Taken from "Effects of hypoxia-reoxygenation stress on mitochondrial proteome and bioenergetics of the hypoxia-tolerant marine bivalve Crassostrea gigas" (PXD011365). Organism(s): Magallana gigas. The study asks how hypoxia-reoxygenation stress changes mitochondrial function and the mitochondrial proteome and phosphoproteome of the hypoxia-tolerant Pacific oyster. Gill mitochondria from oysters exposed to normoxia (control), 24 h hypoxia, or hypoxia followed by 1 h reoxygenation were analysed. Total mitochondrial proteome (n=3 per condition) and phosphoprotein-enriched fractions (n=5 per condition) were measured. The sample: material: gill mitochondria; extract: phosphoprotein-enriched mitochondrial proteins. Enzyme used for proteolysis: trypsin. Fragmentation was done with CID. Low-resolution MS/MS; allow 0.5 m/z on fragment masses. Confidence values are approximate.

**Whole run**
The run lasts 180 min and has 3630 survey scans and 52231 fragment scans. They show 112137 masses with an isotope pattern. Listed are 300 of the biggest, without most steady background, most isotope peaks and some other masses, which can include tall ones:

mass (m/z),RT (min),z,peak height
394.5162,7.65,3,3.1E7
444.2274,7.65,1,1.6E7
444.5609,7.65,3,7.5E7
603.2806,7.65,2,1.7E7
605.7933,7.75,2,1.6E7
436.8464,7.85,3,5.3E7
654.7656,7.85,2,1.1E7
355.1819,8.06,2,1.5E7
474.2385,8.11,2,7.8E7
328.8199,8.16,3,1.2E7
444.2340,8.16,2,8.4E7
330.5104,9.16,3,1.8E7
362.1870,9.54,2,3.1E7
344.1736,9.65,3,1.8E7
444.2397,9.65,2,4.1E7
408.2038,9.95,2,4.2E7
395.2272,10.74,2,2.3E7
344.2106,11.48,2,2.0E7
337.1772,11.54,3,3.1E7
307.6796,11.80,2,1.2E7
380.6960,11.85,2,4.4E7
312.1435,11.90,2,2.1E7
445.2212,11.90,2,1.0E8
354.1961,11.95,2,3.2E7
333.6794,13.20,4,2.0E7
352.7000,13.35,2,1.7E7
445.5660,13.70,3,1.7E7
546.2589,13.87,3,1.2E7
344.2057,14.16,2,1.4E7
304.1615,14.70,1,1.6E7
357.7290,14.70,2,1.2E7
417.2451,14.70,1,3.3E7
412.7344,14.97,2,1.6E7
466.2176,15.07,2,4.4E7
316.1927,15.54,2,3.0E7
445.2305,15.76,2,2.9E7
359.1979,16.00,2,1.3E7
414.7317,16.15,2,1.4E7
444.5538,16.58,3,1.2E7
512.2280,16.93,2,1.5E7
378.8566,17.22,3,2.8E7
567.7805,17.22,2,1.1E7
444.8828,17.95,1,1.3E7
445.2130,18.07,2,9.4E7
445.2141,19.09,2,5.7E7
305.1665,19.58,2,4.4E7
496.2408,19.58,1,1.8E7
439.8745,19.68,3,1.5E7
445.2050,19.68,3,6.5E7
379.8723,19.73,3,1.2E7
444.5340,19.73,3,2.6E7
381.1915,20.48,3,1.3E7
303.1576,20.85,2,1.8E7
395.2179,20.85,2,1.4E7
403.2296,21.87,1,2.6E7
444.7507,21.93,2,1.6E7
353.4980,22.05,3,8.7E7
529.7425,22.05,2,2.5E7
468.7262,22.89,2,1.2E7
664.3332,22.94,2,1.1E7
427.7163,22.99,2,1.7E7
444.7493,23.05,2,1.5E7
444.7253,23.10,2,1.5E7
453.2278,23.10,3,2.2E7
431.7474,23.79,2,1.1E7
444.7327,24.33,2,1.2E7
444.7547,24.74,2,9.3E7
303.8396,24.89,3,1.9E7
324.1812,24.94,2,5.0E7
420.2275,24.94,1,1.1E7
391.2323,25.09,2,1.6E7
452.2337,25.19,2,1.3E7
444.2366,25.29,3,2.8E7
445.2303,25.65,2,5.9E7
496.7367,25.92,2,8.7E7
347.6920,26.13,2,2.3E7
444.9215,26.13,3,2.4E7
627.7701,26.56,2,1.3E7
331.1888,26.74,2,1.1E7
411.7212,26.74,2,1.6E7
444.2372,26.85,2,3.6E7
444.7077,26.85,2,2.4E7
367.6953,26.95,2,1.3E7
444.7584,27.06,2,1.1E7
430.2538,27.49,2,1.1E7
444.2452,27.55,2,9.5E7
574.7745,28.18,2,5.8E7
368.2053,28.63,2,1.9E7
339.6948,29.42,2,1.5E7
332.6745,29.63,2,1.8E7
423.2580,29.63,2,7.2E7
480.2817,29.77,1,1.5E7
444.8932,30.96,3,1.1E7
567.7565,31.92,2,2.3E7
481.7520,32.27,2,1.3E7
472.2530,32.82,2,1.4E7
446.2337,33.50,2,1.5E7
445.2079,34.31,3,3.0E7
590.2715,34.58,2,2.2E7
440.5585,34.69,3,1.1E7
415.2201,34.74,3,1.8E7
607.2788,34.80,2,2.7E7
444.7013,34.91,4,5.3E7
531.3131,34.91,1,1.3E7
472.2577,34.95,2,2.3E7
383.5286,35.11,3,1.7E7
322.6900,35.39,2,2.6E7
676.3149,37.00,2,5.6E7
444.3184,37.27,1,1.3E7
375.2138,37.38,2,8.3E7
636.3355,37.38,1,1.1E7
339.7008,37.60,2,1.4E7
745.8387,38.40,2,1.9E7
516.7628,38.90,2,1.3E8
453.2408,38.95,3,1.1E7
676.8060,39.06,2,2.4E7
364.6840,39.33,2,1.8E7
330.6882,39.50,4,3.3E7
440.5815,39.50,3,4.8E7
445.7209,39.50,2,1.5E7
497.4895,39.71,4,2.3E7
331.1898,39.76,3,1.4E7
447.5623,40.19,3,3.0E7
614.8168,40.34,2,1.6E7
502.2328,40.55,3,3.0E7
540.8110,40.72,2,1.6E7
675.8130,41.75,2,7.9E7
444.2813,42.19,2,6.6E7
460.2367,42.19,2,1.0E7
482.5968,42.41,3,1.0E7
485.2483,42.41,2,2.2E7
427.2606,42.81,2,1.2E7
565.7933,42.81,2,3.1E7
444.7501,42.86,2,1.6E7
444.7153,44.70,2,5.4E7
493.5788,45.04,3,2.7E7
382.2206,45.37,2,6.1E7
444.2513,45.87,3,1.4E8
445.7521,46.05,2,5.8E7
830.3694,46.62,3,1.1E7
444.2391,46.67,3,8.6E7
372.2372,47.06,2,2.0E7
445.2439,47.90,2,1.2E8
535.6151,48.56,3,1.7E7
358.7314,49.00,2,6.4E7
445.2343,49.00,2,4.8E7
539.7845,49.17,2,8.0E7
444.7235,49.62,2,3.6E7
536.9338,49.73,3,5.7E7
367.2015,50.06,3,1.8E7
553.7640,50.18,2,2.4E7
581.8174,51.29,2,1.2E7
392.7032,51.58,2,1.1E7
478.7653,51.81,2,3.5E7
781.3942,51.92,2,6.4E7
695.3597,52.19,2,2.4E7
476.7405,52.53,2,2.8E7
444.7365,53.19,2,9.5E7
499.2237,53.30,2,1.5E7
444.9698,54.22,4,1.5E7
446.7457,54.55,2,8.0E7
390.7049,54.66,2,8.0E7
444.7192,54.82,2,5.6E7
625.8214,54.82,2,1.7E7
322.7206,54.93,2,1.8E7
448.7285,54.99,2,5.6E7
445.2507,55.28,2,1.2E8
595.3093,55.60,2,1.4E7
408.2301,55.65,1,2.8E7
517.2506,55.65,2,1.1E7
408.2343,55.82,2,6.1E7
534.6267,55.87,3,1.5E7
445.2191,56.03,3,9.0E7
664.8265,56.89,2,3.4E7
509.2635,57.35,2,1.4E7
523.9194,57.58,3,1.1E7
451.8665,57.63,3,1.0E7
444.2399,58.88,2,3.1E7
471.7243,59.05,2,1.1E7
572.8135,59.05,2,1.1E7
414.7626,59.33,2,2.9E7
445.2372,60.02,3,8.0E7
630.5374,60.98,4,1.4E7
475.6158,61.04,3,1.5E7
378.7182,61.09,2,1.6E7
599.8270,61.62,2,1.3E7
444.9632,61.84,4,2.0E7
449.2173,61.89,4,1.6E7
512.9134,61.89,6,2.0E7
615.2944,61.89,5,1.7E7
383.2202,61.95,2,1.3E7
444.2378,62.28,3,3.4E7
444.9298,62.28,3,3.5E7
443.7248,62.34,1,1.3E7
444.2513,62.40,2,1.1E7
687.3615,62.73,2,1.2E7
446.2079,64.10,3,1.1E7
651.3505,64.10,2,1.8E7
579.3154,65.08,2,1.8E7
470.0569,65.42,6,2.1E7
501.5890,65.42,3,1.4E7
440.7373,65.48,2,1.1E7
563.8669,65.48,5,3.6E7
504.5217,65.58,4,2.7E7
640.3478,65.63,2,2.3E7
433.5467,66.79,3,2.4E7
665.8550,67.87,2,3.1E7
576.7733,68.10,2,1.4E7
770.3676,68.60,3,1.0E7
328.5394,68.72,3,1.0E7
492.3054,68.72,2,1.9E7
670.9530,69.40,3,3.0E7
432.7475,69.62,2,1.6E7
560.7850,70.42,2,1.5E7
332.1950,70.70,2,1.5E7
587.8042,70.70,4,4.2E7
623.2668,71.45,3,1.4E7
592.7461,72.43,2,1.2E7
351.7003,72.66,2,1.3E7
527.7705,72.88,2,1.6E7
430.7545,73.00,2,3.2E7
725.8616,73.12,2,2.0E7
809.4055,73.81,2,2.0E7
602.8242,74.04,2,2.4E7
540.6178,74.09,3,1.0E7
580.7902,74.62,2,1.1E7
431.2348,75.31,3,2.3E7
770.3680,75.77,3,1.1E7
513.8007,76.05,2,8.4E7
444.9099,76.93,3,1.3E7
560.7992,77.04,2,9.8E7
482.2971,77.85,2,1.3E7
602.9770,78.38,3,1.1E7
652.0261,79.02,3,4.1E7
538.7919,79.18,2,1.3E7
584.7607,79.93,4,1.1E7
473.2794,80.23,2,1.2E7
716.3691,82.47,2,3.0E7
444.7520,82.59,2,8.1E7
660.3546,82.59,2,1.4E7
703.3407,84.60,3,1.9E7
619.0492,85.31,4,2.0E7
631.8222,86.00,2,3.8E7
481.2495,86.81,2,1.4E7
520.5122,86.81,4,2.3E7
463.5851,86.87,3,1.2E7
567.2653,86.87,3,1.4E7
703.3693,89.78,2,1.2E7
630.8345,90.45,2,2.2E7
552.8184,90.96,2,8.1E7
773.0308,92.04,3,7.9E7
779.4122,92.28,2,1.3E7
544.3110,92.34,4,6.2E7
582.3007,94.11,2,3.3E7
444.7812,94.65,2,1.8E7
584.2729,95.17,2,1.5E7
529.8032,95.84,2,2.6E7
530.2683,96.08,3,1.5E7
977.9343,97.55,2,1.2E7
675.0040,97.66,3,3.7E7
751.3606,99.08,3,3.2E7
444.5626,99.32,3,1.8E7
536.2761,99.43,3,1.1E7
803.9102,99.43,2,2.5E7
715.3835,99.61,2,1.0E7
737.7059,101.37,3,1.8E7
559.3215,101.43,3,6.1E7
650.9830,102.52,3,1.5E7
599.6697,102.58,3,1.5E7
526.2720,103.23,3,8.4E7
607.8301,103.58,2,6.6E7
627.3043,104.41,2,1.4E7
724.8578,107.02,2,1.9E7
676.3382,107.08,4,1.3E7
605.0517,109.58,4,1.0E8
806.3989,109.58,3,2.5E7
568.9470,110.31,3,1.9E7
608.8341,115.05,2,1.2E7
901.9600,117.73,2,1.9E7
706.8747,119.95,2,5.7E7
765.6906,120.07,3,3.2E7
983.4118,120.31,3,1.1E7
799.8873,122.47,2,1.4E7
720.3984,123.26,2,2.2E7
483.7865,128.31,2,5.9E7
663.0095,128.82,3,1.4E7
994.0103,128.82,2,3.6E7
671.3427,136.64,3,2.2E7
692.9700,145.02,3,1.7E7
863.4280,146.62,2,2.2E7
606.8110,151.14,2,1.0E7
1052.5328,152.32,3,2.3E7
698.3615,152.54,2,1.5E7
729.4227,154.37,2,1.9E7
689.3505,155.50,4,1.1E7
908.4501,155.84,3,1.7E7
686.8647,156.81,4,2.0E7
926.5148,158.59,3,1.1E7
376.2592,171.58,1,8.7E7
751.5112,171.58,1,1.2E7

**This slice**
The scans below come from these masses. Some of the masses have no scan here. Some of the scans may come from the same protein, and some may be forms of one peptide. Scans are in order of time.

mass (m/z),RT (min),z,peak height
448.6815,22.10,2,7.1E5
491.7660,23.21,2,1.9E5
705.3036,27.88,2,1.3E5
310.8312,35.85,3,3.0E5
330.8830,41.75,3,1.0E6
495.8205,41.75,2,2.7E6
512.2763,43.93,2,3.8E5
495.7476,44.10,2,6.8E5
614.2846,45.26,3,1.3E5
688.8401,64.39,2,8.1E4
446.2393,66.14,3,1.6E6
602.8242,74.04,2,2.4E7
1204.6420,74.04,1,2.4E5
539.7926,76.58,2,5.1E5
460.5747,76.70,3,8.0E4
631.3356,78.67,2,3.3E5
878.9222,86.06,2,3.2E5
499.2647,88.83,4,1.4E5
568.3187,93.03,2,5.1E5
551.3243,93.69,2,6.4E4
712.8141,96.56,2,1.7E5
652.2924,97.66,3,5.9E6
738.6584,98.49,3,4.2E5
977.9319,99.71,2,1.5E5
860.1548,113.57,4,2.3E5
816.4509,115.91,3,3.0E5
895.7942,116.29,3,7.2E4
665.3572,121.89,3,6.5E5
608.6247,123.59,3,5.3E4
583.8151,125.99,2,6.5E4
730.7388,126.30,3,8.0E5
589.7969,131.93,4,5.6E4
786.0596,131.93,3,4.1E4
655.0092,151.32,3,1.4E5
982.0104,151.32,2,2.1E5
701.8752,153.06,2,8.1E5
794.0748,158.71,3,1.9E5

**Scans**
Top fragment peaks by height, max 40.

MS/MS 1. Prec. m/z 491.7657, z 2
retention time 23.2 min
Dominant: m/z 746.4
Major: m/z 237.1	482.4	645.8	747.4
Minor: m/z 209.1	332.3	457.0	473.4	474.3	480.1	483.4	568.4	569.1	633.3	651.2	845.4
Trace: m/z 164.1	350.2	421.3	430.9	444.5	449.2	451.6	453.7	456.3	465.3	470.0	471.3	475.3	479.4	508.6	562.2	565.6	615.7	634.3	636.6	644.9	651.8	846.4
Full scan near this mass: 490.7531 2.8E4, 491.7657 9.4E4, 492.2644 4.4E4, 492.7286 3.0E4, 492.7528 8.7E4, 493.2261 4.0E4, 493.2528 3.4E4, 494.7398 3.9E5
Top hit: HVIAIC[Carbamidomethyl]NR
ID confidence: confident, 99%
Assigned peaks:
m/z 449.2: y3 +C[Carbamidomethyl]NR
m/z 562.2: y4 +I
m/z 633.3: y5 +A
m/z 746.4: y6 +I
m/z 845.4: y7 +V
m/z 237.1: b2 +HV
m/z 350.2: b3 +I
m/z 421.3: b4 +A
m/z 332.3: b3-H2O
m/z 209.1: a2
m/z 482.4: parent-H2O^2+
m/z 634.3: y5 iso1
m/z 747.4: y6 iso1
m/z 846.4: y7 iso1

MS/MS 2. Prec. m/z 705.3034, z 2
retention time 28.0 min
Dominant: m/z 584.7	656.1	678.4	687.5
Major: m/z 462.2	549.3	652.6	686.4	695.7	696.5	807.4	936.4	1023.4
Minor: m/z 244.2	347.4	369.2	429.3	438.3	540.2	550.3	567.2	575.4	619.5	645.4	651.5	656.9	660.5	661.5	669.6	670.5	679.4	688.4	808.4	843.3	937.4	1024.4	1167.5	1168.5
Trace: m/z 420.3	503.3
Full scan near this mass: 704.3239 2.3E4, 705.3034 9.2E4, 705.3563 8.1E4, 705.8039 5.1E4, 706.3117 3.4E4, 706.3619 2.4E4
Top hit: ELGSSEEESDTAR
ID confidence: confident, 99%
Assigned peaks:
m/z 347.4: y3 +TAR
m/z 462.2: y4 +D
m/z 549.3: y5 +S
m/z 678.4: y6 +E
m/z 807.4: y7 +E
m/z 936.4: y8 +E
m/z 1023.4: y9 +S
m/z 1167.5: y11 +GS
m/z 584.7: y11^2+
m/z 503.3: y9-H2O^2+
m/z 369.2: b4-H2O
m/z 843.3: b8-H2O
m/z 696.5: parent-H2O^2+
m/z 550.3: y5 iso1
m/z 679.4: y6 iso1
m/z 808.4: y7 iso1
m/z 937.4: y8 iso1
m/z 1024.4: y9 iso1
m/z 1168.5: y11 iso1

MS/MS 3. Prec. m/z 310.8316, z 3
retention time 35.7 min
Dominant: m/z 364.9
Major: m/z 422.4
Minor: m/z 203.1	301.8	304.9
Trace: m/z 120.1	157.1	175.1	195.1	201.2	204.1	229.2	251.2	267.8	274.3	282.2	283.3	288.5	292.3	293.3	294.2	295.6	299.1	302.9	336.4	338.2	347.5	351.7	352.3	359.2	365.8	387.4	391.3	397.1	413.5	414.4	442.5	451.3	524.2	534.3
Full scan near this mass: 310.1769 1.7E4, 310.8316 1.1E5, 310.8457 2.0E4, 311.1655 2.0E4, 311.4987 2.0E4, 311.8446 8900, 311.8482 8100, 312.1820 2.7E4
Top hit: SDGHFLVR
ID confidence: confident, 99%
Assigned peaks:
m/z 274.3: y2 +VR
m/z 387.4: y3 +L
m/z 534.3: y4 +F
m/z 267.8: y4^2+
m/z 364.9: y6^2+ +GH
m/z 422.4: y7^2+ +D
m/z 203.1: b2 +SD
m/z 397.1: b4 +GH
m/z 304.9: parent-H2O^3+

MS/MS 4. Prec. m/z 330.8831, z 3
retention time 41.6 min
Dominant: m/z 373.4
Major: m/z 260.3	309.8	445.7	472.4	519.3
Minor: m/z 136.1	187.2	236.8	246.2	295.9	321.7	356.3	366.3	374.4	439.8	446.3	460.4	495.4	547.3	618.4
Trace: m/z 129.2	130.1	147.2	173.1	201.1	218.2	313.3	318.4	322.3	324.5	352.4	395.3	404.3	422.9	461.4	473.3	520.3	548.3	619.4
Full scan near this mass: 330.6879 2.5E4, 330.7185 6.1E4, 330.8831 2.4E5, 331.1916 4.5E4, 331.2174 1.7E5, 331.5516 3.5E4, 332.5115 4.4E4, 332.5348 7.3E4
Top hit: KQVYVLLK
ID confidence: confident, 99%
Assigned peaks:
m/z 147.2: y1 +K
m/z 260.3: y2 +L
m/z 373.4: y3 +L
m/z 187.2: y3^2+
m/z 472.4: y4 +V
m/z 236.8: y4^2+
m/z 318.4: y5^2+ +Y
m/z 356.3: b3 +KQV
m/z 519.3: b4 +Y
m/z 618.4: b5 +V
m/z 309.8: b5^2+
m/z 366.3: b6^2+ +L
m/z 136.1: imm(Y)
m/z 374.4: y3 iso1
m/z 473.3: y4 iso1
m/z 520.3: b4 iso1
m/z 619.4: b5 iso1

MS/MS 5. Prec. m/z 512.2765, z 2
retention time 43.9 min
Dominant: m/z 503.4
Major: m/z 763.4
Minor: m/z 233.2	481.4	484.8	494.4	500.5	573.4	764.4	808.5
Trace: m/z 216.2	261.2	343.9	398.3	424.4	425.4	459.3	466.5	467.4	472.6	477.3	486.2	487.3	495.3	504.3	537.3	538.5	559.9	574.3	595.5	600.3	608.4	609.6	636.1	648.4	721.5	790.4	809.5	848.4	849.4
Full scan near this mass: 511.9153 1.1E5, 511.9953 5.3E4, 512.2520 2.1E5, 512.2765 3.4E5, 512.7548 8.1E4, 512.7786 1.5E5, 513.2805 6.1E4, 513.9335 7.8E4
Top hit: NTSLAIYNK
ID confidence: confident, 99%
Assigned peaks:
m/z 261.2: y2 +NK
m/z 424.4: y3 +Y
m/z 537.3: y4 +I
m/z 608.4: y5 +A
m/z 721.5: y6 +L
m/z 808.5: y7 +S
m/z 216.2: b2 +NT
m/z 487.3: b5 +SLA
m/z 600.3: b6 +I
m/z 763.4: b7 +Y
m/z 790.4: y7-H2O
m/z 398.3: b4-H2O
m/z 459.3: a5
m/z 503.4: parent-H2O^2+
m/z 425.4: y3 iso1
m/z 764.4: b7 iso1
m/z 809.5: y7 iso1

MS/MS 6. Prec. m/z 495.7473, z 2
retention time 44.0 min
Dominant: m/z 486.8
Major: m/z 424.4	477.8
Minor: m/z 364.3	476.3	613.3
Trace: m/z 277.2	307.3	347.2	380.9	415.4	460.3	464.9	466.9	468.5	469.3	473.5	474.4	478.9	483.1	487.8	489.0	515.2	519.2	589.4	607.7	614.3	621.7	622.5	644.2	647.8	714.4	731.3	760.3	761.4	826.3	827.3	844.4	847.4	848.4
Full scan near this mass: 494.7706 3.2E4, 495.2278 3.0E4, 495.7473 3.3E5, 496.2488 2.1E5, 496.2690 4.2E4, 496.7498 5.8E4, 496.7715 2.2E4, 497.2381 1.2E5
Top hit: [Acetyl]-TSFHESIK
ID confidence: confident, 99%
Assigned peaks:
m/z 347.2: y3 +SIK
m/z 476.3: y4 +E
m/z 613.3: y5 +H
m/z 760.3: y6 +F
m/z 380.9: y6^2+
m/z 847.4: y7 +S
m/z 424.4: y7^2+
m/z 515.2: b4
m/z 644.2: b5 +E
m/z 731.3: b6 +S
m/z 844.4: b7 +I
m/z 826.3: b7-H2O
m/z 486.8: parent-H2O^2+
m/z 614.3: y5 iso1
m/z 761.4: y6 iso1
m/z 827.3: b7-H2O iso1
m/z 848.4: y7 iso1

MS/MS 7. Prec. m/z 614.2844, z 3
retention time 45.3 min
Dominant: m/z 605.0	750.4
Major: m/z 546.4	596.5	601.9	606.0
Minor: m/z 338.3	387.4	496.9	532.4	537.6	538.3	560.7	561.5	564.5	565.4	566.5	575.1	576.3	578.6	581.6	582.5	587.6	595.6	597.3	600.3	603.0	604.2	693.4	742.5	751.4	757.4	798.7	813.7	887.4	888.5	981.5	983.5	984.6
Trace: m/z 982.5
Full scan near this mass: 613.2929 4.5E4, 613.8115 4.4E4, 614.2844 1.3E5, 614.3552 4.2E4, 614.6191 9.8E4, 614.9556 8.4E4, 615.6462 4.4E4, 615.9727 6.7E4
Top hit: TKGNYAGGENVGGSWTDK
ID confidence: possible, 50%
Competing matches: other (possible, 50%)
Assigned peaks:
m/z 693.4: y6
m/z 750.4: y7 +G
m/z 604.2: y12^2+
m/z 496.9: b10^2+
m/z 546.4: b11^2+ +V
m/z 575.1: b12^2+ or y11^2+
m/z 751.4: y7 iso1

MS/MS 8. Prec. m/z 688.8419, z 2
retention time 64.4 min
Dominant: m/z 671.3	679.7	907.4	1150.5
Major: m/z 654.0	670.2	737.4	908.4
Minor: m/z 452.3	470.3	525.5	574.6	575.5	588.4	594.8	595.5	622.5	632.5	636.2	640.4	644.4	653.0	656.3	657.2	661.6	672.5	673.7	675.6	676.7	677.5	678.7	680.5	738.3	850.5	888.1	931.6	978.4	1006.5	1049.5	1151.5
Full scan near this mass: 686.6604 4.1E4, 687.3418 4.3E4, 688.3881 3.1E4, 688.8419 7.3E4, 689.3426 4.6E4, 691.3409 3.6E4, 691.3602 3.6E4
Top hit: IIGSVGIDC[Carbamidomethyl]EADK
ID confidence: confident, 99%
Assigned peaks:
m/z 737.4: y6
m/z 850.5: y7 +I
m/z 907.4: y8 +G
m/z 1006.5: y9 +V
m/z 1150.5: y11 +GS
m/z 632.5: y12^2+ +I
m/z 470.3: b5
m/z 640.4: b7 +GI
m/z 452.3: b5-H2O
m/z 622.5: b7-H2O
m/z 679.7: parent-H2O^2+
m/z 738.3: y6 iso1
m/z 908.4: y8 iso1
m/z 1151.5: y11 iso1

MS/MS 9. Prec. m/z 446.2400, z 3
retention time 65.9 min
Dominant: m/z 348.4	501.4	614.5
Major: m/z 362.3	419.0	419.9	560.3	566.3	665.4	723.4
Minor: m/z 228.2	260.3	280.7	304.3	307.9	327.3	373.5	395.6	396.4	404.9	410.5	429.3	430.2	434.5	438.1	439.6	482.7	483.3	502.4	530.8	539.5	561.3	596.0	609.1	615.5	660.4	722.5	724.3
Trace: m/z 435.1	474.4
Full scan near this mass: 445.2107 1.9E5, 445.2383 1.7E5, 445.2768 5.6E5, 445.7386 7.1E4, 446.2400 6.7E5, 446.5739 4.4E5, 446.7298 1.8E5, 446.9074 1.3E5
Top hit: C[Propionamide]RNDYIQILK
ID confidence: likely, 70%
Competing matches: other (unlikely, 30%)
Assigned peaks:
m/z 260.3: y2 +LK
m/z 373.5: y3 +I
m/z 501.4: y4 +Q
m/z 614.5: y5 +I
m/z 307.9: y5^2+
m/z 560.3: b4
m/z 280.7: b4^2+
m/z 723.4: b5 +Y
m/z 362.3: b5^2+
m/z 419.0: b6^2+ +I
m/z 482.7: b7^2+ +Q
m/z 539.5: b8^2+ +I
m/z 596.0: b9^2+ +L
m/z 502.4: y4 iso1
m/z 561.3: b4 iso1
m/z 615.5: y5 iso1
m/z 724.3: b5 iso1

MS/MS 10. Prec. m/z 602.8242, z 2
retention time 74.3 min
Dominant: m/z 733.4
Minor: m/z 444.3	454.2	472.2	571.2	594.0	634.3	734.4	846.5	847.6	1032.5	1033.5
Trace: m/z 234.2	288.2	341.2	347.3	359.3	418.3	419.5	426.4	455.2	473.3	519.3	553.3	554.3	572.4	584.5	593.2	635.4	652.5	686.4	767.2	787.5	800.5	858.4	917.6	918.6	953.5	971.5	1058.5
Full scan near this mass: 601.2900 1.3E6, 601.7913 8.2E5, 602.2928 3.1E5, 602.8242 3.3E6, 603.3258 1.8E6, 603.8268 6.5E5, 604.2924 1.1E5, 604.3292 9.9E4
Top hit: TADAIVDTALSK
ID confidence: confident, 99%
Assigned peaks:
m/z 234.2: y2 +SK
m/z 347.3: y3 +L
m/z 418.3: y4 +A
m/z 519.3: y5 +T
m/z 634.3: y6 +D
m/z 733.4: y7 +V
m/z 846.5: y8 +I
m/z 917.6: y9 +A
m/z 1032.5: y10 +D
m/z 288.2: b3 +TAD
m/z 359.3: b4 +A
m/z 472.2: b5 +I
m/z 571.2: b6 +V
m/z 686.4: b7 +D
m/z 787.5: b8 +T
m/z 858.4: b9 +A
m/z 971.5: b10 +L
m/z 1058.5: b11 +S
m/z 341.2: b4-H2O
m/z 454.2: b5-H2O
m/z 553.3: b6-H2O
m/z 953.5: b10-H2O
m/z 444.3: a5
m/z 594.0: parent-H2O^2+
m/z 473.3: b5 iso1
m/z 572.4: b6 iso1
m/z 635.4: y6 iso1
m/z 734.4: y7 iso1
m/z 847.6: y8 iso1
m/z 918.6: y9 iso1
m/z 1033.5: y10 iso1

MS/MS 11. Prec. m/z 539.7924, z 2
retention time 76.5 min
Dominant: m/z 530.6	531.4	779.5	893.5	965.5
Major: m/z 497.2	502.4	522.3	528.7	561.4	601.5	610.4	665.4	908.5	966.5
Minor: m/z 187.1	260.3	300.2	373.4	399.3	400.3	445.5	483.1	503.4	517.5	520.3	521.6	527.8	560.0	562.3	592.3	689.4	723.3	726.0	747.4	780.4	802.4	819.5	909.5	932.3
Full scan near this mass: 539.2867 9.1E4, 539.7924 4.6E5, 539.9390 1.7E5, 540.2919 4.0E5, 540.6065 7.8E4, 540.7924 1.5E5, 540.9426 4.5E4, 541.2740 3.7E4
Top hit: LGENYELLK
ID confidence: confident, 99%
Assigned peaks:
m/z 260.3: y2 +LK
m/z 373.4: y3 +L
m/z 502.4: y4 +E
m/z 665.4: y5 +Y
m/z 779.5: y6 +N
m/z 908.5: y7 +E
m/z 965.5: y8 +G
m/z 300.2: b3 +LGE
m/z 819.5: b7
m/z 689.4: b6-NH3
m/z 802.4: b7-NH3
m/z 530.6: parent-H2O^2+
m/z 503.4: y4 iso1
m/z 780.4: y6 iso1
m/z 909.5: y7 iso1
m/z 966.5: y8 iso1

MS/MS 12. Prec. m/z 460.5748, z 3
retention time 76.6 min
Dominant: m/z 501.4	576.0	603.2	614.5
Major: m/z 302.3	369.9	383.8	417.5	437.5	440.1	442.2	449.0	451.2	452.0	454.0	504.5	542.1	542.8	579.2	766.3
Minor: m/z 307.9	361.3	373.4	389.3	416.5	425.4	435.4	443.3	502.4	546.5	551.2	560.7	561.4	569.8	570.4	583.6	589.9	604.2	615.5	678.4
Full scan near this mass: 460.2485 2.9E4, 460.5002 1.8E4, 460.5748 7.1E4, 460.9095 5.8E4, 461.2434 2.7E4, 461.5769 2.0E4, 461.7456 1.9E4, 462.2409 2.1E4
Top hit: [Carbamidomethyl]-C[Carbamidomethyl]RNDYIQILK
ID confidence: possible, 60%
Competing matches: C[Carbamidomethyl]RND[Carbamidomethyl]YIQILK (unlikely, 5%); other (unlikely, 35%)
Assigned peaks, assuming the first:
m/z 373.4: y3 +ILK
m/z 501.4: y4 +Q
m/z 614.5: y5 +I
m/z 307.9: y5^2+
m/z 389.3: y6^2+ +Y
m/z 603.2: b4
m/z 302.3: b4^2+
m/z 766.3: b5 +Y
m/z 383.8: b5^2+
m/z 440.1: b6^2+ +I
m/z 504.5: b7^2+ +Q
m/z 560.7: b8^2+ +I
m/z 502.4: y4 iso1
m/z 604.2: b4 iso1
m/z 615.5: y5 iso1

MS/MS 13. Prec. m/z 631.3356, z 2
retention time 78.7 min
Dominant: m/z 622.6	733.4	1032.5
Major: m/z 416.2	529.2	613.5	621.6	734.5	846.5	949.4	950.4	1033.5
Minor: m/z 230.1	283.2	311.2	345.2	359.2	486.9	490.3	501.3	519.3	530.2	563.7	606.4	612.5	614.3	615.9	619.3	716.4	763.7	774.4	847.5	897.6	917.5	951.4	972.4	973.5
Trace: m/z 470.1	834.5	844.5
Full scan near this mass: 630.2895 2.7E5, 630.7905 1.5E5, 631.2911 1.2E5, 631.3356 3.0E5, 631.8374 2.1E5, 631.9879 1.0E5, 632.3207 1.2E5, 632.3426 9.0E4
Compared with scan 10, this peptide measures about 57.02 Da heavier. Recurring here: scan 10's y5, y7, y8, y9 and y10. Moved by the same mass: that scan's b3 to 345.2, b4 to 416.2, b5 to 529.2, b8 to 844.5.
Top hit: [Carbamidomethyl]-TADAIVDTALSK
ID confidence: likely, 70%
Competing matches: other (unlikely, 30%)
Assigned peaks:
m/z 519.3: y5
m/z 733.4: y7 +VD
m/z 846.5: y8 +I
m/z 917.5: y9 +A
m/z 1032.5: y10 +D
m/z 230.1: b2 +[Carbamidomethyl]-TA
m/z 345.2: b3 +D
m/z 416.2: b4 +A
m/z 529.2: b5 +I
m/z 844.5: b8 +VDT
m/z 716.4: y7-NH3
m/z 501.3: a5 or y5-H2O
m/z 622.6: parent-H2O^2+
m/z 530.2: b5 iso1
m/z 734.5: y7 iso1
m/z 847.5: y8 iso1
m/z 1033.5: y10 iso1

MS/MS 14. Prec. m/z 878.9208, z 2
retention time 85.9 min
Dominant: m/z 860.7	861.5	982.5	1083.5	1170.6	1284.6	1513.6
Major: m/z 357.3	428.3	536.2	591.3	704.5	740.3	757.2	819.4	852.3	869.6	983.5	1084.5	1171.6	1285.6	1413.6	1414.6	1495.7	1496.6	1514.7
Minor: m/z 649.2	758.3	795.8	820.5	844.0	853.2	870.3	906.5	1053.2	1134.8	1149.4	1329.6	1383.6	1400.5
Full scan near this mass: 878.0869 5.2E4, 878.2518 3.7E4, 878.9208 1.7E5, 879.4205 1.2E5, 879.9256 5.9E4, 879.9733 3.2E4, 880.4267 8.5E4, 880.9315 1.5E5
Top hit: ASNAENSTYDLYALPK
ID confidence: confident, 99%
Assigned peaks:
m/z 357.3: y3 +LPK
m/z 428.3: y4 +A
m/z 591.3: y5 +Y
m/z 704.5: y6 +L
m/z 819.4: y7 +D
m/z 982.5: y8 +Y
m/z 1083.5: y9 +T
m/z 1170.6: y10 +S
m/z 1284.6: y11 +N
m/z 1413.6: y12 +E
m/z 1053.2: b10
m/z 1329.6: b12 +LY
m/z 1400.5: b13 +A
m/z 1513.6: b14 +L
m/z 757.2: b8-H2O
m/z 1149.4: b11-NH3
m/z 1383.6: b13-NH3
m/z 1496.6: b14-NH3
m/z 869.6: parent-H2O^2+
m/z 820.5: y7 iso1
m/z 983.5: y8 iso1
m/z 1084.5: y9 iso1
m/z 1171.6: y10 iso1
m/z 1285.6: y11 iso1
m/z 1414.6: y12 iso1
m/z 1514.7: b14 iso1

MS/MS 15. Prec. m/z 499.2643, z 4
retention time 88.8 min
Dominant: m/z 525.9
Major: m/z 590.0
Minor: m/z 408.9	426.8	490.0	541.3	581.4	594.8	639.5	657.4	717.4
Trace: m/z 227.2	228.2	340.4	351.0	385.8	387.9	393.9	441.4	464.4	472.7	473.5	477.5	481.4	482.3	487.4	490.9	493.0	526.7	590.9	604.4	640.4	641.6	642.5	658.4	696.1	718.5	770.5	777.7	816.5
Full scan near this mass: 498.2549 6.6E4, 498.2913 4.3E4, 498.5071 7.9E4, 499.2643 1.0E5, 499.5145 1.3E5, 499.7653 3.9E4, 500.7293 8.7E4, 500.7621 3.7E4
Top hit: LVDIYIVQPVLC[Carbamidomethyl]HHC[Carbamidomethyl]K
ID confidence: confident, 99%
Assigned peaks:
m/z 477.5: y7^2+
m/z 525.9: y8^2+ +P
m/z 590.0: y9^2+ +Q
m/z 639.5: y10^2+ +V
m/z 426.8: y10^3+
m/z 696.1: y11^2+ +I
m/z 777.7: y12^2+ +Y
m/z 594.8: y14^3+ +DI
m/z 441.4: b4
m/z 604.4: b5 +Y
m/z 717.4: b6 +I
m/z 816.5: b7 +V
m/z 408.9: b7^2+
m/z 472.7: b8^2+ +Q
m/z 581.4: y4 or y9-NH3^2+
m/z 718.5: b6 iso1

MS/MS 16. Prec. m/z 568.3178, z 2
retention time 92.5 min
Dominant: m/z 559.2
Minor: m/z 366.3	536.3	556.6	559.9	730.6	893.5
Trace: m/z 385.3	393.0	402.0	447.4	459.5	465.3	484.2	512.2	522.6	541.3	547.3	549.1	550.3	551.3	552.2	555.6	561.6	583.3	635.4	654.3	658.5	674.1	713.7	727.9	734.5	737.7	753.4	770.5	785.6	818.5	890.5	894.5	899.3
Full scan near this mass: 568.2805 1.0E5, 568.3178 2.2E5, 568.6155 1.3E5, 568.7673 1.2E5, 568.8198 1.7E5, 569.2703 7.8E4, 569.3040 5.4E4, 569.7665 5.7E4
Top hit: QLC[Carbamidomethyl]VVAVLPH
ID confidence: confident, 99%
Assigned peaks:
m/z 366.3: y3 +LPH
m/z 465.3: y4 +V
m/z 536.3: y5 +A
m/z 635.4: y6 +V
m/z 734.5: y7 +V
m/z 770.5: b7
m/z 385.3: b3-NH3
m/z 484.2: b4-NH3
m/z 583.3: b5-NH3
m/z 654.3: b6-NH3
m/z 753.4: b7-NH3
m/z 559.2: parent-H2O^2+

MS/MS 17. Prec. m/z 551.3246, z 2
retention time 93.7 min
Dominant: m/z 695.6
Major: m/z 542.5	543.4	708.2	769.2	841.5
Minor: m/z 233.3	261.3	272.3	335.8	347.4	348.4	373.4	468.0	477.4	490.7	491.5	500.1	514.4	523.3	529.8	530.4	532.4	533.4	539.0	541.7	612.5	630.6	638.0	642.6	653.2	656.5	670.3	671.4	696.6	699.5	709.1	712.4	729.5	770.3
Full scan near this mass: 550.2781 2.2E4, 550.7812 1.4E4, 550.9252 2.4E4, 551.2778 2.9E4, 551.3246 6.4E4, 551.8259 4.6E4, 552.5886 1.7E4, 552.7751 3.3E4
Top hit: LFANLGLTPR
ID confidence: confident, 99%
Assigned peaks:
m/z 272.3: y2 +PR
m/z 373.4: y3 +T
m/z 543.4: y5 +GL
m/z 656.5: y6 +L
m/z 841.5: y8 +AN
m/z 261.3: b2 +LF
m/z 729.5: b7
m/z 712.4: b7-NH3
m/z 233.3: a2
m/z 542.5: parent-H2O^2+

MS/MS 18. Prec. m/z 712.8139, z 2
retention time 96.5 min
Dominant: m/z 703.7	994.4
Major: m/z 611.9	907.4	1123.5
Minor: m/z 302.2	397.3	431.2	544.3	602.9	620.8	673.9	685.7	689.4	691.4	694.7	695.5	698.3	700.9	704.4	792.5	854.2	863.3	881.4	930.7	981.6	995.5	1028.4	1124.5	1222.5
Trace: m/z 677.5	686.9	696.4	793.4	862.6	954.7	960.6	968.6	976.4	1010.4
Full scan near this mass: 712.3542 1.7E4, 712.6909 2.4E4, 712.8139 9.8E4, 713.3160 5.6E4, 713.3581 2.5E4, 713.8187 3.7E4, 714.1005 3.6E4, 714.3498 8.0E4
Top hit: SDVESDTFFSYK
ID confidence: confident, 99%
Assigned peaks:
m/z 397.3: y3 +SYK
m/z 544.3: y4 +F
m/z 691.4: y5 +F
m/z 792.5: y6 +T
m/z 907.4: y7 +D
m/z 994.4: y8 +S
m/z 1123.5: y9 +E
m/z 1222.5: y10 +V
m/z 611.9: y10^2+
m/z 302.2: b3 +SDV
m/z 431.2: b4 +E
m/z 881.4: b8
m/z 1028.4: b9 +F
m/z 976.4: y8-H2O
m/z 863.3: b8-H2O
m/z 1010.4: b9-H2O
m/z 703.7: parent-H2O^2+
m/z 793.4: y6 iso1
m/z 995.5: y8 iso1
m/z 1124.5: y9 iso1

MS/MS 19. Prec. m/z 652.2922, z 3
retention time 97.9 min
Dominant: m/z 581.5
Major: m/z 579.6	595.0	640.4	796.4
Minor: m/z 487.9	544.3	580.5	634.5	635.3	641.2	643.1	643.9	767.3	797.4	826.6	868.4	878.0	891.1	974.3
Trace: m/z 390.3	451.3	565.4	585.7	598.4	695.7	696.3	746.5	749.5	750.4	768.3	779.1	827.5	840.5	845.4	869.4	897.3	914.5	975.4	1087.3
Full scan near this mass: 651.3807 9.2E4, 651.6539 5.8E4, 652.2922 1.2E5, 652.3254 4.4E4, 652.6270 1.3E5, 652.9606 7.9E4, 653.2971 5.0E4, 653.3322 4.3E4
Top hit: SGGGSADDVVELTDSNFER
ID confidence: probable, 90%
Assigned peaks:
m/z 451.3: y3 +FER
m/z 565.4: y4 +N
m/z 767.3: y6 +DS
m/z 868.4: y7 +T
m/z 746.5: b9
m/z 845.4: b10 +V
m/z 974.3: b11 +E
m/z 487.9: b11^2+
m/z 1087.3: b12 +L
m/z 544.3: b12^2+
m/z 595.0: b13^2+ +T
m/z 695.7: b15^2+ +DS
m/z 826.6: b17^2+ +NF
m/z 891.1: b18^2+ +E
m/z 749.5: y6-H2O
m/z 796.4: y14-H2O^2+
m/z 768.3: y6 iso1
m/z 869.4: y7 iso1
m/z 975.4: b11 iso1

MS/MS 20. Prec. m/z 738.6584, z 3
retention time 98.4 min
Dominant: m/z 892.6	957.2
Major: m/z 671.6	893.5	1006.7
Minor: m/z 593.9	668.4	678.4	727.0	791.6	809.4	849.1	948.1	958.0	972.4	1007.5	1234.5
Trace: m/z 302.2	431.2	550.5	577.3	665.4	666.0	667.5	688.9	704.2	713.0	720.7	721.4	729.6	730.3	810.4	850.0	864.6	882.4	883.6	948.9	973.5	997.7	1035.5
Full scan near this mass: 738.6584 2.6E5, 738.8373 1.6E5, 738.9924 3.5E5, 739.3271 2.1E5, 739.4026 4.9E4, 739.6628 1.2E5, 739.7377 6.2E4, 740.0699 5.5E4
Against scan 18, this peptide measures about 789.34 Da heavier. Shared peaks include that scan's b3 and b4. Moved by the same mass, divided by the ion's charge: scan 18's y10^2+ to 1006.7 (y16^2+ here).
Top hit: SDVESDTFFSYKEENFNR
ID confidence: confident, 99%
Assigned peaks:
m/z 593.9: y9^2+
m/z 667.5: y10^2+ +F
m/z 791.6: y12^2+ +TF
m/z 849.1: y13^2+ +D
m/z 892.6: y14^2+ +S
m/z 957.2: y15^2+ +E
m/z 1006.7: y16^2+ +V
m/z 671.6: y16^3+
m/z 302.2: b3 +SDV
m/z 431.2: b4 +E
m/z 883.6: y14-H2O^2+
m/z 948.1: y15-H2O^2+
m/z 997.7: y16-H2O^2+

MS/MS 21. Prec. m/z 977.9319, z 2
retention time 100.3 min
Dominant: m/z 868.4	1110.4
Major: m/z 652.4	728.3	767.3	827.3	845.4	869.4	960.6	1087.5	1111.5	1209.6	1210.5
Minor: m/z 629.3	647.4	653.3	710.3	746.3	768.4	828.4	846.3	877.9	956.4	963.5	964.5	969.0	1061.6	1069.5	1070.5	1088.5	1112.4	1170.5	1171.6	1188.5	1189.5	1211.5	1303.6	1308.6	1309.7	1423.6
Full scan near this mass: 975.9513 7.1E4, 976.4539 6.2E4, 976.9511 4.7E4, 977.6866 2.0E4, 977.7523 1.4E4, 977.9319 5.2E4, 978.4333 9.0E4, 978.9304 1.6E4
The same neutral mass as scan 19, in a different charge state, but 2 min later. Shared peaks include that scan's b9, b10, b12, y6 and y7.
Top hit: SGGGSADDVVELTDSNFER
ID confidence: probable, 90%
Assigned peaks:
m/z 652.4: y5
m/z 767.3: y6 +D
m/z 868.4: y7 +T
m/z 1110.4: y9 +EL
m/z 1209.6: y10 +V
m/z 1308.6: y11 +V
m/z 1423.6: y12 +D
m/z 647.4: b8
m/z 746.3: b9 +V
m/z 845.4: b10 +V
m/z 1087.5: b12 +EL
m/z 1188.5: b13 +T
m/z 1303.6: b14 +D
m/z 963.5: y8-H2O
m/z 629.3: b8-H2O
m/z 728.3: b9-H2O
m/z 827.3: b10-H2O
m/z 956.4: b11-H2O
m/z 1069.5: b12-H2O
m/z 1170.5: b13-H2O
m/z 969.0: parent-H2O^2+
m/z 653.3: y5 iso1
m/z 768.4: y6 iso1
m/z 828.4: b10-H2O iso1
m/z 846.3: b10 iso1
m/z 869.4: y7 iso1
m/z 1070.5: b12-H2O iso1
m/z 1088.5: b12 iso1
m/z 1111.5: y9 iso1
m/z 1171.6: b13-H2O iso1
m/z 1210.5: y10 iso1
m/z 1309.7: y11 iso1

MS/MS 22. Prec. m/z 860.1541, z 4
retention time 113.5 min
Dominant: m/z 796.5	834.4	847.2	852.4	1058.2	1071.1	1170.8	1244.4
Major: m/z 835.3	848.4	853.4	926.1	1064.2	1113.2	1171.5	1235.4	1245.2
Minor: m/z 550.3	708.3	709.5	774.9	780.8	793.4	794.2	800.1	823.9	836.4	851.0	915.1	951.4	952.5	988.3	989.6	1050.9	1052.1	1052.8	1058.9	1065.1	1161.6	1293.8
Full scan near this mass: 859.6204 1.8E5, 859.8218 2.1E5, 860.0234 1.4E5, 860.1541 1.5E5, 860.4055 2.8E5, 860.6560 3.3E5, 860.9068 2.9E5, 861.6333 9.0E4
Top hit: TFSGATLQIDGVDNQTGHEPGVDFVGSGTNFNR
ID confidence: possible, 60%
Competing matches: other (possible, 40%)
Assigned peaks:
m/z 550.3: y4
m/z 708.3: y6 +GT
m/z 852.4: y8 +GS
m/z 951.4: y9 +V
m/z 1113.2: b22^2+
m/z 1170.8: b23^2+ +D
m/z 1244.4: b24^2+ +F
m/z 1293.8: b25^2+ +V
m/z 1161.6: b23-H2O^2+

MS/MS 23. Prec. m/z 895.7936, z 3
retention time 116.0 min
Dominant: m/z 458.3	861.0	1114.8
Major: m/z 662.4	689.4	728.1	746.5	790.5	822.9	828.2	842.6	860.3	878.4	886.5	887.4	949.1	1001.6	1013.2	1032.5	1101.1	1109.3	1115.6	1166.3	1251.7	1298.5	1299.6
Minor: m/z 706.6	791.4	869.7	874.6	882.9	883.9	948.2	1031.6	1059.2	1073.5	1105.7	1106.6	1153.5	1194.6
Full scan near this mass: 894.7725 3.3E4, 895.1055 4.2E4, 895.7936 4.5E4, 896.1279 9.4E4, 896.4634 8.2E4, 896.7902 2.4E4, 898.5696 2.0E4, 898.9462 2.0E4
Top hit: IAAVNADEHQSLGGQYQIQGFPTIK
ID confidence: probable, 90%
Assigned peaks:
m/z 458.3: y4
m/z 662.4: y6 +GF
m/z 790.5: y7 +Q
m/z 1031.6: y9 +QI
m/z 1194.6: y10 +Y
m/z 1073.5: y19^2+
m/z 1109.3: y20^2+ +A
m/z 1166.3: y21^2+ +N
m/z 746.5: b15^2+
m/z 828.2: b16^2+ +Y
m/z 1114.8: b21^2+
m/z 1105.7: b21-H2O^2+
m/z 882.9: y16^2+ or b17-H2O^2+
m/z 791.4: y7 iso1

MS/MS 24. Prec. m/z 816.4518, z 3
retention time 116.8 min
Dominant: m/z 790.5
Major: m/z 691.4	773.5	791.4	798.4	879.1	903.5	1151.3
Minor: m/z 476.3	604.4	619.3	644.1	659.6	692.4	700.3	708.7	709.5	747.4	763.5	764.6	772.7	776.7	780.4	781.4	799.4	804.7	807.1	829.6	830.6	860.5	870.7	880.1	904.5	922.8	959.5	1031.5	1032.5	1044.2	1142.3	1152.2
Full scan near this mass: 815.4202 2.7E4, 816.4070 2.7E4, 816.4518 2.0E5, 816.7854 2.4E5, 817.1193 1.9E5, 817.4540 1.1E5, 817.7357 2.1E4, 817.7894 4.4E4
Top hit: EKLAENLPPPEVVQIVSQDTIK
ID confidence: confident, 99%
Assigned peaks:
m/z 476.3: y4
m/z 604.4: y5 +Q
m/z 691.4: y6 +S
m/z 790.5: y7 +V
m/z 903.5: y8 +I
m/z 1031.5: y9 +Q
m/z 798.4: b7
m/z 659.6: b12^2+
m/z 829.6: b15^2+ +VQI
m/z 879.1: b16^2+ +V
m/z 922.8: b17^2+ +S
m/z 1044.2: b19^2+ +QD
m/z 1151.3: b21^2+ +TI
m/z 780.4: b7-H2O
m/z 781.4: b7-NH3
m/z 1142.3: b21-H2O^2+
m/z 692.4: y6 iso1
m/z 791.4: y7 iso1
m/z 799.4: b7 iso1
m/z 904.5: y8 iso1
m/z 1032.5: y9 iso1

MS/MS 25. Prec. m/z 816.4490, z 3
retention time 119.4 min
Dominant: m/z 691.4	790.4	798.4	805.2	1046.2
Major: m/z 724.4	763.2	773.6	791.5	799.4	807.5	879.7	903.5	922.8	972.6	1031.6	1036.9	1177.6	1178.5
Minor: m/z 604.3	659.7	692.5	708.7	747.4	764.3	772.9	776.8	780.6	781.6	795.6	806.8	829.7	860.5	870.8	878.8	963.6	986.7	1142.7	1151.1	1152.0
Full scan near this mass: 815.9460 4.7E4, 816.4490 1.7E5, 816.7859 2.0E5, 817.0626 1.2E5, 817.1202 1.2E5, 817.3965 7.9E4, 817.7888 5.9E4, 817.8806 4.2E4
Same precursor as scan 24, but 3 min later. The peaks in common include scan 24's b12^2+, b15^2+, b17^2+, y5, y6, y7, y8 and y9.
Top hit: EKLAENLPPPEVVQIVSQDTIK
ID confidence: probable, 90%
Assigned peaks:
m/z 604.3: y5
m/z 691.4: y6 +S
m/z 790.4: y7 +V
m/z 903.5: y8 +I
m/z 1031.6: y9 +Q
m/z 776.8: y14^2+
m/z 798.4: b7
m/z 659.7: b12^2+
m/z 772.9: b14^2+ +VQ
m/z 829.7: b15^2+ +I
m/z 922.8: b17^2+ +VS
m/z 986.7: b18^2+ +Q
m/z 692.5: y6 iso1
m/z 791.5: y7 iso1
m/z 799.4: b7 iso1

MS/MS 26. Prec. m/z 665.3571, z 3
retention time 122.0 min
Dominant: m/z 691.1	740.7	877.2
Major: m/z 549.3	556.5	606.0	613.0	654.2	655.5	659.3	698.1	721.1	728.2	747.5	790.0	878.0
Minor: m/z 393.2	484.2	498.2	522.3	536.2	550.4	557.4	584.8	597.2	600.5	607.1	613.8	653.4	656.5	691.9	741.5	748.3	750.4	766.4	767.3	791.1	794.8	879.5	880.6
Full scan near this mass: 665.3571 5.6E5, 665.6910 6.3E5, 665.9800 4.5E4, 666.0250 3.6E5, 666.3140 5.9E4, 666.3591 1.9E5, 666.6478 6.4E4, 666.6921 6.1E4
Top hit: QLC[Propionamide]VVAVLPHILDC[Carbamidomethyl]QSK
ID confidence: probable, 90%
Assigned peaks:
m/z 522.3: y4
m/z 750.4: y6 +LD
m/z 549.3: y9^2+ +PHI
m/z 606.0: y10^2+ +L
m/z 655.5: y11^2+ +V
m/z 691.1: y12^2+ +A
m/z 740.7: y13^2+ +V
m/z 790.0: y14^2+ +V
m/z 877.2: y15^2+ +C[Propionamide]
m/z 766.4: b7-H2O
m/z 879.5: b8-H2O
m/z 498.2: b4-NH3 or b9^2+
m/z 659.3: parent-H2O^3+

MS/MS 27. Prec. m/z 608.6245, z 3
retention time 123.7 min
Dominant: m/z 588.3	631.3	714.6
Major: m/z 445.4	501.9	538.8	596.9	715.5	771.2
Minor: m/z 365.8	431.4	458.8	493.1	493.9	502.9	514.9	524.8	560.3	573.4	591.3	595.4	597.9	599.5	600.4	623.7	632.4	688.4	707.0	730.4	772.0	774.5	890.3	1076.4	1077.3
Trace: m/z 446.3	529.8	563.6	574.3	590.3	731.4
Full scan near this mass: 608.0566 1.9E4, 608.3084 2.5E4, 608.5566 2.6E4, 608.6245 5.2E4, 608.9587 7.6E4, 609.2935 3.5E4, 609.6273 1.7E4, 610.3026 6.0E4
Top hit: EFDDKSWWVAELNGK
ID confidence: confident, 99%
Assigned peaks:
m/z 431.4: y4
m/z 560.3: y5 +E
m/z 631.3: y6 +A
m/z 730.4: y7 +V
m/z 365.8: y7^2+
m/z 458.8: y8^2+ +W
m/z 595.4: y10^2+ +SW
m/z 774.5: y13^2+ +DDK
m/z 890.3: b7-H2O
m/z 538.8: b8-H2O^2+
m/z 588.3: b9-H2O^2+
m/z 688.4: b11-H2O^2+
m/z 632.4: y6 iso1
m/z 731.4: y7 iso1

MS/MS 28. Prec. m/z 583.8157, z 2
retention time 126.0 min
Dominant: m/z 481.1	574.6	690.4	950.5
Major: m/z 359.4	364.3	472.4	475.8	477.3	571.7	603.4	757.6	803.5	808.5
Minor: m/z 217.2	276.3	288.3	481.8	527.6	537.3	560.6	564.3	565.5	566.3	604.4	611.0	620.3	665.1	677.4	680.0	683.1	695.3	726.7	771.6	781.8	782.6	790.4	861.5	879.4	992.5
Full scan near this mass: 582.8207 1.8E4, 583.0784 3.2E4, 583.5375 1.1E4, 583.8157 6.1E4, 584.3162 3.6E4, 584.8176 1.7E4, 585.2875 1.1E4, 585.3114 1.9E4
Top hit: SEFLSMLALR
ID confidence: confident, 99%
Assigned peaks:
m/z 288.3: y2 +LR
m/z 359.4: y3 +A
m/z 472.4: y4 +L
m/z 603.4: y5 +M
m/z 690.4: y6 +S
m/z 803.5: y7 +L
m/z 950.5: y8 +F
m/z 475.8: y8^2+
m/z 217.2: b2 +SE
m/z 364.3: b3 +F
m/z 477.3: b4 +L
m/z 564.3: b5 +S
m/z 695.3: b6 +M
m/z 808.5: b7 +L
m/z 879.4: b8 +A
m/z 992.5: b9 +L
m/z 677.4: b6-H2O
m/z 790.4: b7-H2O
m/z 861.5: b8-H2O
m/z 574.6: parent-H2O^2+
m/z 604.4: y5 iso1

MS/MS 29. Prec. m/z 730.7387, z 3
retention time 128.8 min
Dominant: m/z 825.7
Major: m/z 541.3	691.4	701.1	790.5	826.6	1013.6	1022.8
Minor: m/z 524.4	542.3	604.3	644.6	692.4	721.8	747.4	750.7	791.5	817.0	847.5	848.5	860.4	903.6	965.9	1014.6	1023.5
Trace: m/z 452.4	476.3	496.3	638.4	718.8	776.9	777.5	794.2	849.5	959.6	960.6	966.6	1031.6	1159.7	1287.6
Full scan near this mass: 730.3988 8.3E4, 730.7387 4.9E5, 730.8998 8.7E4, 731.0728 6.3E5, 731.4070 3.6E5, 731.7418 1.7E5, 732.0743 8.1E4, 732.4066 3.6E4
Against scan 25, the neutral mass is about 257.13 Da lighter. Recurring here: scan 25's y5, y6, y7, y8, y9 and y14^2+. Moved by the same mass, divided by the ion's charge: scan 25's b7 to 541.3 (b5 here), b14^2+ to 644.6 (b12^2+ here), b15^2+ to 701.1 (b13^2+ here), b17^2+ to 794.2 (b15^2+ here).
Top hit: LAENLPPPEVVQIVSQDTIK
ID confidence: probable, 90%
Assigned peaks:
m/z 476.3: y4
m/z 604.3: y5 +Q
m/z 691.4: y6 +S
m/z 790.5: y7 +V
m/z 903.6: y8 +I
m/z 452.4: y8^2+
m/z 1031.6: y9 +Q
m/z 776.9: y14^2+
m/z 825.7: y15^2+ +P
m/z 541.3: b5
m/z 638.4: b6 +P
m/z 1159.7: b11
m/z 644.6: b12^2+ +Q
m/z 701.1: b13^2+ +I
m/z 750.7: b14^2+ +V
m/z 794.2: b15^2+ +S
m/z 965.9: b18^2+ +QDT
m/z 1022.8: b19^2+ +I
m/z 524.4: b5-NH3
m/z 1013.6: b19-H2O^2+ or y9-H2O
m/z 542.3: b5 iso1
m/z 692.4: y6 iso1
m/z 791.5: y7 iso1

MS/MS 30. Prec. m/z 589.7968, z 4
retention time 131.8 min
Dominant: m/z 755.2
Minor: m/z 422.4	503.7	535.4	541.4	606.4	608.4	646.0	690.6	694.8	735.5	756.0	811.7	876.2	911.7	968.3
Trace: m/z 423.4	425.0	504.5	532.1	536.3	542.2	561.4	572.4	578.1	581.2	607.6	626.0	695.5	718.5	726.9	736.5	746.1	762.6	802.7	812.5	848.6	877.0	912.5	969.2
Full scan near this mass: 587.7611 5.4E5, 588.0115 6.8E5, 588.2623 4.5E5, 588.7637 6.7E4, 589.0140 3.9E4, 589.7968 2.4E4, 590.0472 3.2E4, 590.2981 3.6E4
Top hit: HDLDGNKLLDEEEIEALFQK
ID confidence: confident, 99%
Assigned peaks:
m/z 422.4: y3 +FQK
m/z 535.4: y4 +L
m/z 606.4: y5 +A
m/z 735.5: y6 +E
m/z 848.6: y7 +I
m/z 425.0: y7^2+
m/z 561.4: b10^2+
m/z 690.6: b12^2+ +EE
m/z 755.2: b13^2+ +E
m/z 811.7: b14^2+ +I
m/z 541.4: b14^3+
m/z 876.2: b15^2+ +E
m/z 911.7: b16^2+ +A
m/z 608.4: b16^3+
m/z 968.3: b17^2+ +L
m/z 646.0: b17^3+
m/z 694.8: b18^3+ +F
m/z 718.5: y6-NH3
m/z 503.7: b9^2+ or b13^3+
m/z 423.4: y3 iso1
m/z 536.3: y4 iso1
m/z 607.6: y5 iso1
m/z 736.5: y6 iso1

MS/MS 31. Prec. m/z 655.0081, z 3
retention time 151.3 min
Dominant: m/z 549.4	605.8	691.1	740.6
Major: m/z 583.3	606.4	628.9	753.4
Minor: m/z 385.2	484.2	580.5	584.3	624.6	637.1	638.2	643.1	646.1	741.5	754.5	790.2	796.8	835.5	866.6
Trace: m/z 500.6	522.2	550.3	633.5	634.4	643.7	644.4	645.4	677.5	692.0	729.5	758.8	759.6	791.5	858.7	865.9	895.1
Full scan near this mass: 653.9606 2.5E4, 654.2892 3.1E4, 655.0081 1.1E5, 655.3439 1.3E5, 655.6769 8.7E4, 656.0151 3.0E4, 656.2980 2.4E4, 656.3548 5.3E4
Against scan 26, this peptide measures about 31.05 Da lighter. Recurring here: that scan's y4, y9^2+, y10^2+, y12^2+, y13^2+ and y14^2+.
Top hit: [Gln->pyro-Glu]-QLC[Carbamidomethyl]VVAVLPHILDC[Carbamidomethyl]QSK
ID confidence: confident, 99%
Assigned peaks:
m/z 522.2: y4
m/z 500.6: y8^2+
m/z 549.4: y9^2+ +P
m/z 605.8: y10^2+ +L
m/z 691.1: y12^2+ +AV
m/z 740.6: y13^2+ +V
m/z 790.2: y14^2+ +V
m/z 580.5: y15^3+ +C[Carbamidomethyl]
m/z 385.2: b3 +[Gln->pyro-Glu]-QLC[Carbamidomethyl]
m/z 484.2: b4 +V
m/z 583.3: b5 +V
m/z 753.4: b7 +AV
m/z 866.6: b8 +L
m/z 584.3: b5 iso1
m/z 754.5: b7 iso1

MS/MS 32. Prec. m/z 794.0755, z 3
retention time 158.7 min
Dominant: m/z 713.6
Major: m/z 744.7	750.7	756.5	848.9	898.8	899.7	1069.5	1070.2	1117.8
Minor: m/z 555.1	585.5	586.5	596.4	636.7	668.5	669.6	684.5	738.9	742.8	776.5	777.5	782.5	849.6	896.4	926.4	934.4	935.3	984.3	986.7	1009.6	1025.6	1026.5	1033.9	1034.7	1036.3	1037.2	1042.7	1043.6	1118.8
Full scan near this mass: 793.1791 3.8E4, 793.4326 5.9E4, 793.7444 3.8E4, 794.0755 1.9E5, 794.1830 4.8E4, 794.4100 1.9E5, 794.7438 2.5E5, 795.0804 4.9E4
Top hit: YGFVEPLTFDSVVELVQFYK
ID confidence: probable, 90%
Assigned peaks:
m/z 684.5: y5
m/z 1025.6: y8 +VEL
m/z 596.4: b5
m/z 848.9: b15^2+
m/z 898.8: b16^2+ +V
m/z 1036.3: b18^2+ +QF
m/z 1117.8: b19^2+ +Y
m/z 669.6: b12-H2O^2+
m/z 585.5: y4 or b10^2+

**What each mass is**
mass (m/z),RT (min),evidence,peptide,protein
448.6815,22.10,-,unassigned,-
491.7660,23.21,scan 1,HVIAIC[Carbamidomethyl]NR,Coatomer subunit alpha (A0A8W8N1H7)
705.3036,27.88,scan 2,ELGSSEEESDTAR,DMAP1-binding domain-containing protein (A0A8W8LER5)
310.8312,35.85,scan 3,SDGHFLVR,Phosphatidylinositol 3-kinase regulatory subunit alpha (K1QRS6)
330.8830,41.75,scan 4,KQVYVLLK,protein disulfide-isomerase (A0A8W8MXV3)
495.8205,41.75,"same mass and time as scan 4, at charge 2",KQVYVLLK,protein disulfide-isomerase (A0A8W8MXV3)
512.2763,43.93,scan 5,NTSLAIYNK,Phosphatidylinositol 3-kinase regulatory subunit alpha (K1QRS6)
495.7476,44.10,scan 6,[Acetyl]-TSFHESIK,Src kinase-associated phosphoprotein 2 (A0A8W8JQR1)
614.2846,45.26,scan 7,TKGNYAGGENVGGSWTDK (uncertain),"Arpin (K1Q425), if the peptide is right"
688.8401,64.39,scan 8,IIGSVGIDC[Carbamidomethyl]EADK,Large ribosomal subunit protein P2 (K1QVV8)
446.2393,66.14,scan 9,C[Propionamide]RNDYIQILK (uncertain),"protein disulfide-isomerase (A0A8W8MXV3), if the peptide is right"
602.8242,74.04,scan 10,TADAIVDTALSK,protein disulfide-isomerase (A0A8W8MXV3)
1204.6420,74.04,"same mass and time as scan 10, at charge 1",TADAIVDTALSK,protein disulfide-isomerase (A0A8W8MXV3)
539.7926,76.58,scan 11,LGENYELLK,Phosphatidylinositol 3-kinase regulatory subunit alpha (K1QRS6)
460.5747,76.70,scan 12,[Carbamidomethyl]-C[Carbamidomethyl]RNDYIQILK (uncertain),"protein disulfide-isomerase (A0A8W8MXV3), if the peptide is right"
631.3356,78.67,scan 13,[Carbamidomethyl]-TADAIVDTALSK (uncertain),"protein disulfide-isomerase (A0A8W8MXV3), if the peptide is right"
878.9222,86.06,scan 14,ASNAENSTYDLYALPK,Coatomer subunit alpha (A0A8W8N1H7)
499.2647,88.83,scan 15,LVDIYIVQPVLC[Carbamidomethyl]HHC[Carbamidomethyl]K,Phosphatidylinositol 3-kinase regulatory subunit alpha (K1QRS6)
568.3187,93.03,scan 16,QLC[Carbamidomethyl]VVAVLPH,protein disulfide-isomerase (A0A8W8MXV3)
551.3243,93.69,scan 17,LFANLGLTPR,DMAP1-binding domain-containing protein (A0A8W8LER5)
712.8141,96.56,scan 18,SDVESDTFFSYK,HSac2 domain-containing protein (K1PH90)
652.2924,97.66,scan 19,SGGGSADDVVELTDSNFER,protein disulfide-isomerase (A0A8W8MXV3)
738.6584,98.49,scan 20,SDVESDTFFSYKEENFNR,HSac2 domain-containing protein (K1PH90)
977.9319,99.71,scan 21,SGGGSADDVVELTDSNFER,protein disulfide-isomerase (A0A8W8MXV3)
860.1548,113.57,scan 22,TFSGATLQIDGVDNQTGHEPGVDFVGSGTNFNR (uncertain),"HSac2 domain-containing protein (K1PH90), if the peptide is right"
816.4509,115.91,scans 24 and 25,EKLAENLPPPEVVQIVSQDTIK,protein disulfide-isomerase (A0A8W8MXV3)
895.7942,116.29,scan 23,IAAVNADEHQSLGGQYQIQGFPTIK,protein disulfide-isomerase (A0A8W8MXV3)
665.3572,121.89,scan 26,QLC[Propionamide]VVAVLPHILDC[Carbamidomethyl]QSK,protein disulfide-isomerase (A0A8W8MXV3)
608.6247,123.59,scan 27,EFDDKSWWVAELNGK,Src kinase-associated phosphoprotein 2 (A0A8W8JQR1)
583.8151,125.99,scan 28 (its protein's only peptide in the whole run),SEFLSMLALR,Nucleoside diphosphate-linked moiety X motif 6 (A0A8W8LM79) (rests on one peptide)
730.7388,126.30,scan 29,LAENLPPPEVVQIVSQDTIK,protein disulfide-isomerase (A0A8W8MXV3)
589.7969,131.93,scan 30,HDLDGNKLLDEEEIEALFQK,EF-hand domain-containing protein (A0A8W8N8A7)
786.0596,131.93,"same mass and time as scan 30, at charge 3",HDLDGNKLLDEEEIEALFQK,EF-hand domain-containing protein (A0A8W8N8A7)
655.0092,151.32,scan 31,[Gln->pyro-Glu]-QLC[Carbamidomethyl]VVAVLPHILDC[Carbamidomethyl]QSK,protein disulfide-isomerase (A0A8W8MXV3)
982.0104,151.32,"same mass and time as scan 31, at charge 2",[Gln->pyro-Glu]-QLC[Carbamidomethyl]VVAVLPHILDC[Carbamidomethyl]QSK,protein disulfide-isomerase (A0A8W8MXV3)
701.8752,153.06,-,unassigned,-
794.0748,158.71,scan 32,YGFVEPLTFDSVVELVQFYK,Phosphatidylinositol 3-kinase regulatory subunit alpha (K1QRS6)

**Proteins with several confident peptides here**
- Scans 1 and 14: 2 peptides of Coatomer subunit alpha (A0A8W8N1H7, Magallana gigas). These scans cover residues 395-410 and 521-528 of its 1239 residues.
- Scans 2 and 17: 2 peptides of DMAP1-binding domain-containing protein (A0A8W8LER5, Magallana gigas). These scans cover residues 971-983 and 1306-1315 of its 1580 residues.
- Scans 3, 5, 11, 15 and 32: 5 peptides of Phosphatidylinositol 3-kinase regulatory subunit alpha (CGI_10026383, K1QRS6, Magallana gigas). These scans cover residues 47-62, 527-534, 564-592 and 690-698 of its 900 residues.
- Scans 4, 10, 16, 19, 21, 23, 24, 25, 26, 29 and 31: 8 peptides of protein disulfide-isomerase (A0A8W8MXV3, Magallana gigas). These scans cover residues 92-116, 133-144, 170-188, 282-303, 310-326 and 381-388 of its 454 residues. Scans 9, 12 and 13 may belong here too.
- Scans 6 and 27: 2 peptides of Src kinase-associated phosphoprotein 2 (A0A8W8JQR1, Magallana gigas). These scans cover residues 2-9 and 400-414 of its 431 residues.
- Scans 18 and 20: 2 peptides of HSac2 domain-containing protein (CGI_10014127, K1PH90, Magallana gigas). These scans cover residues 79-96 of its 294 residues. Scan 22 may belong here too.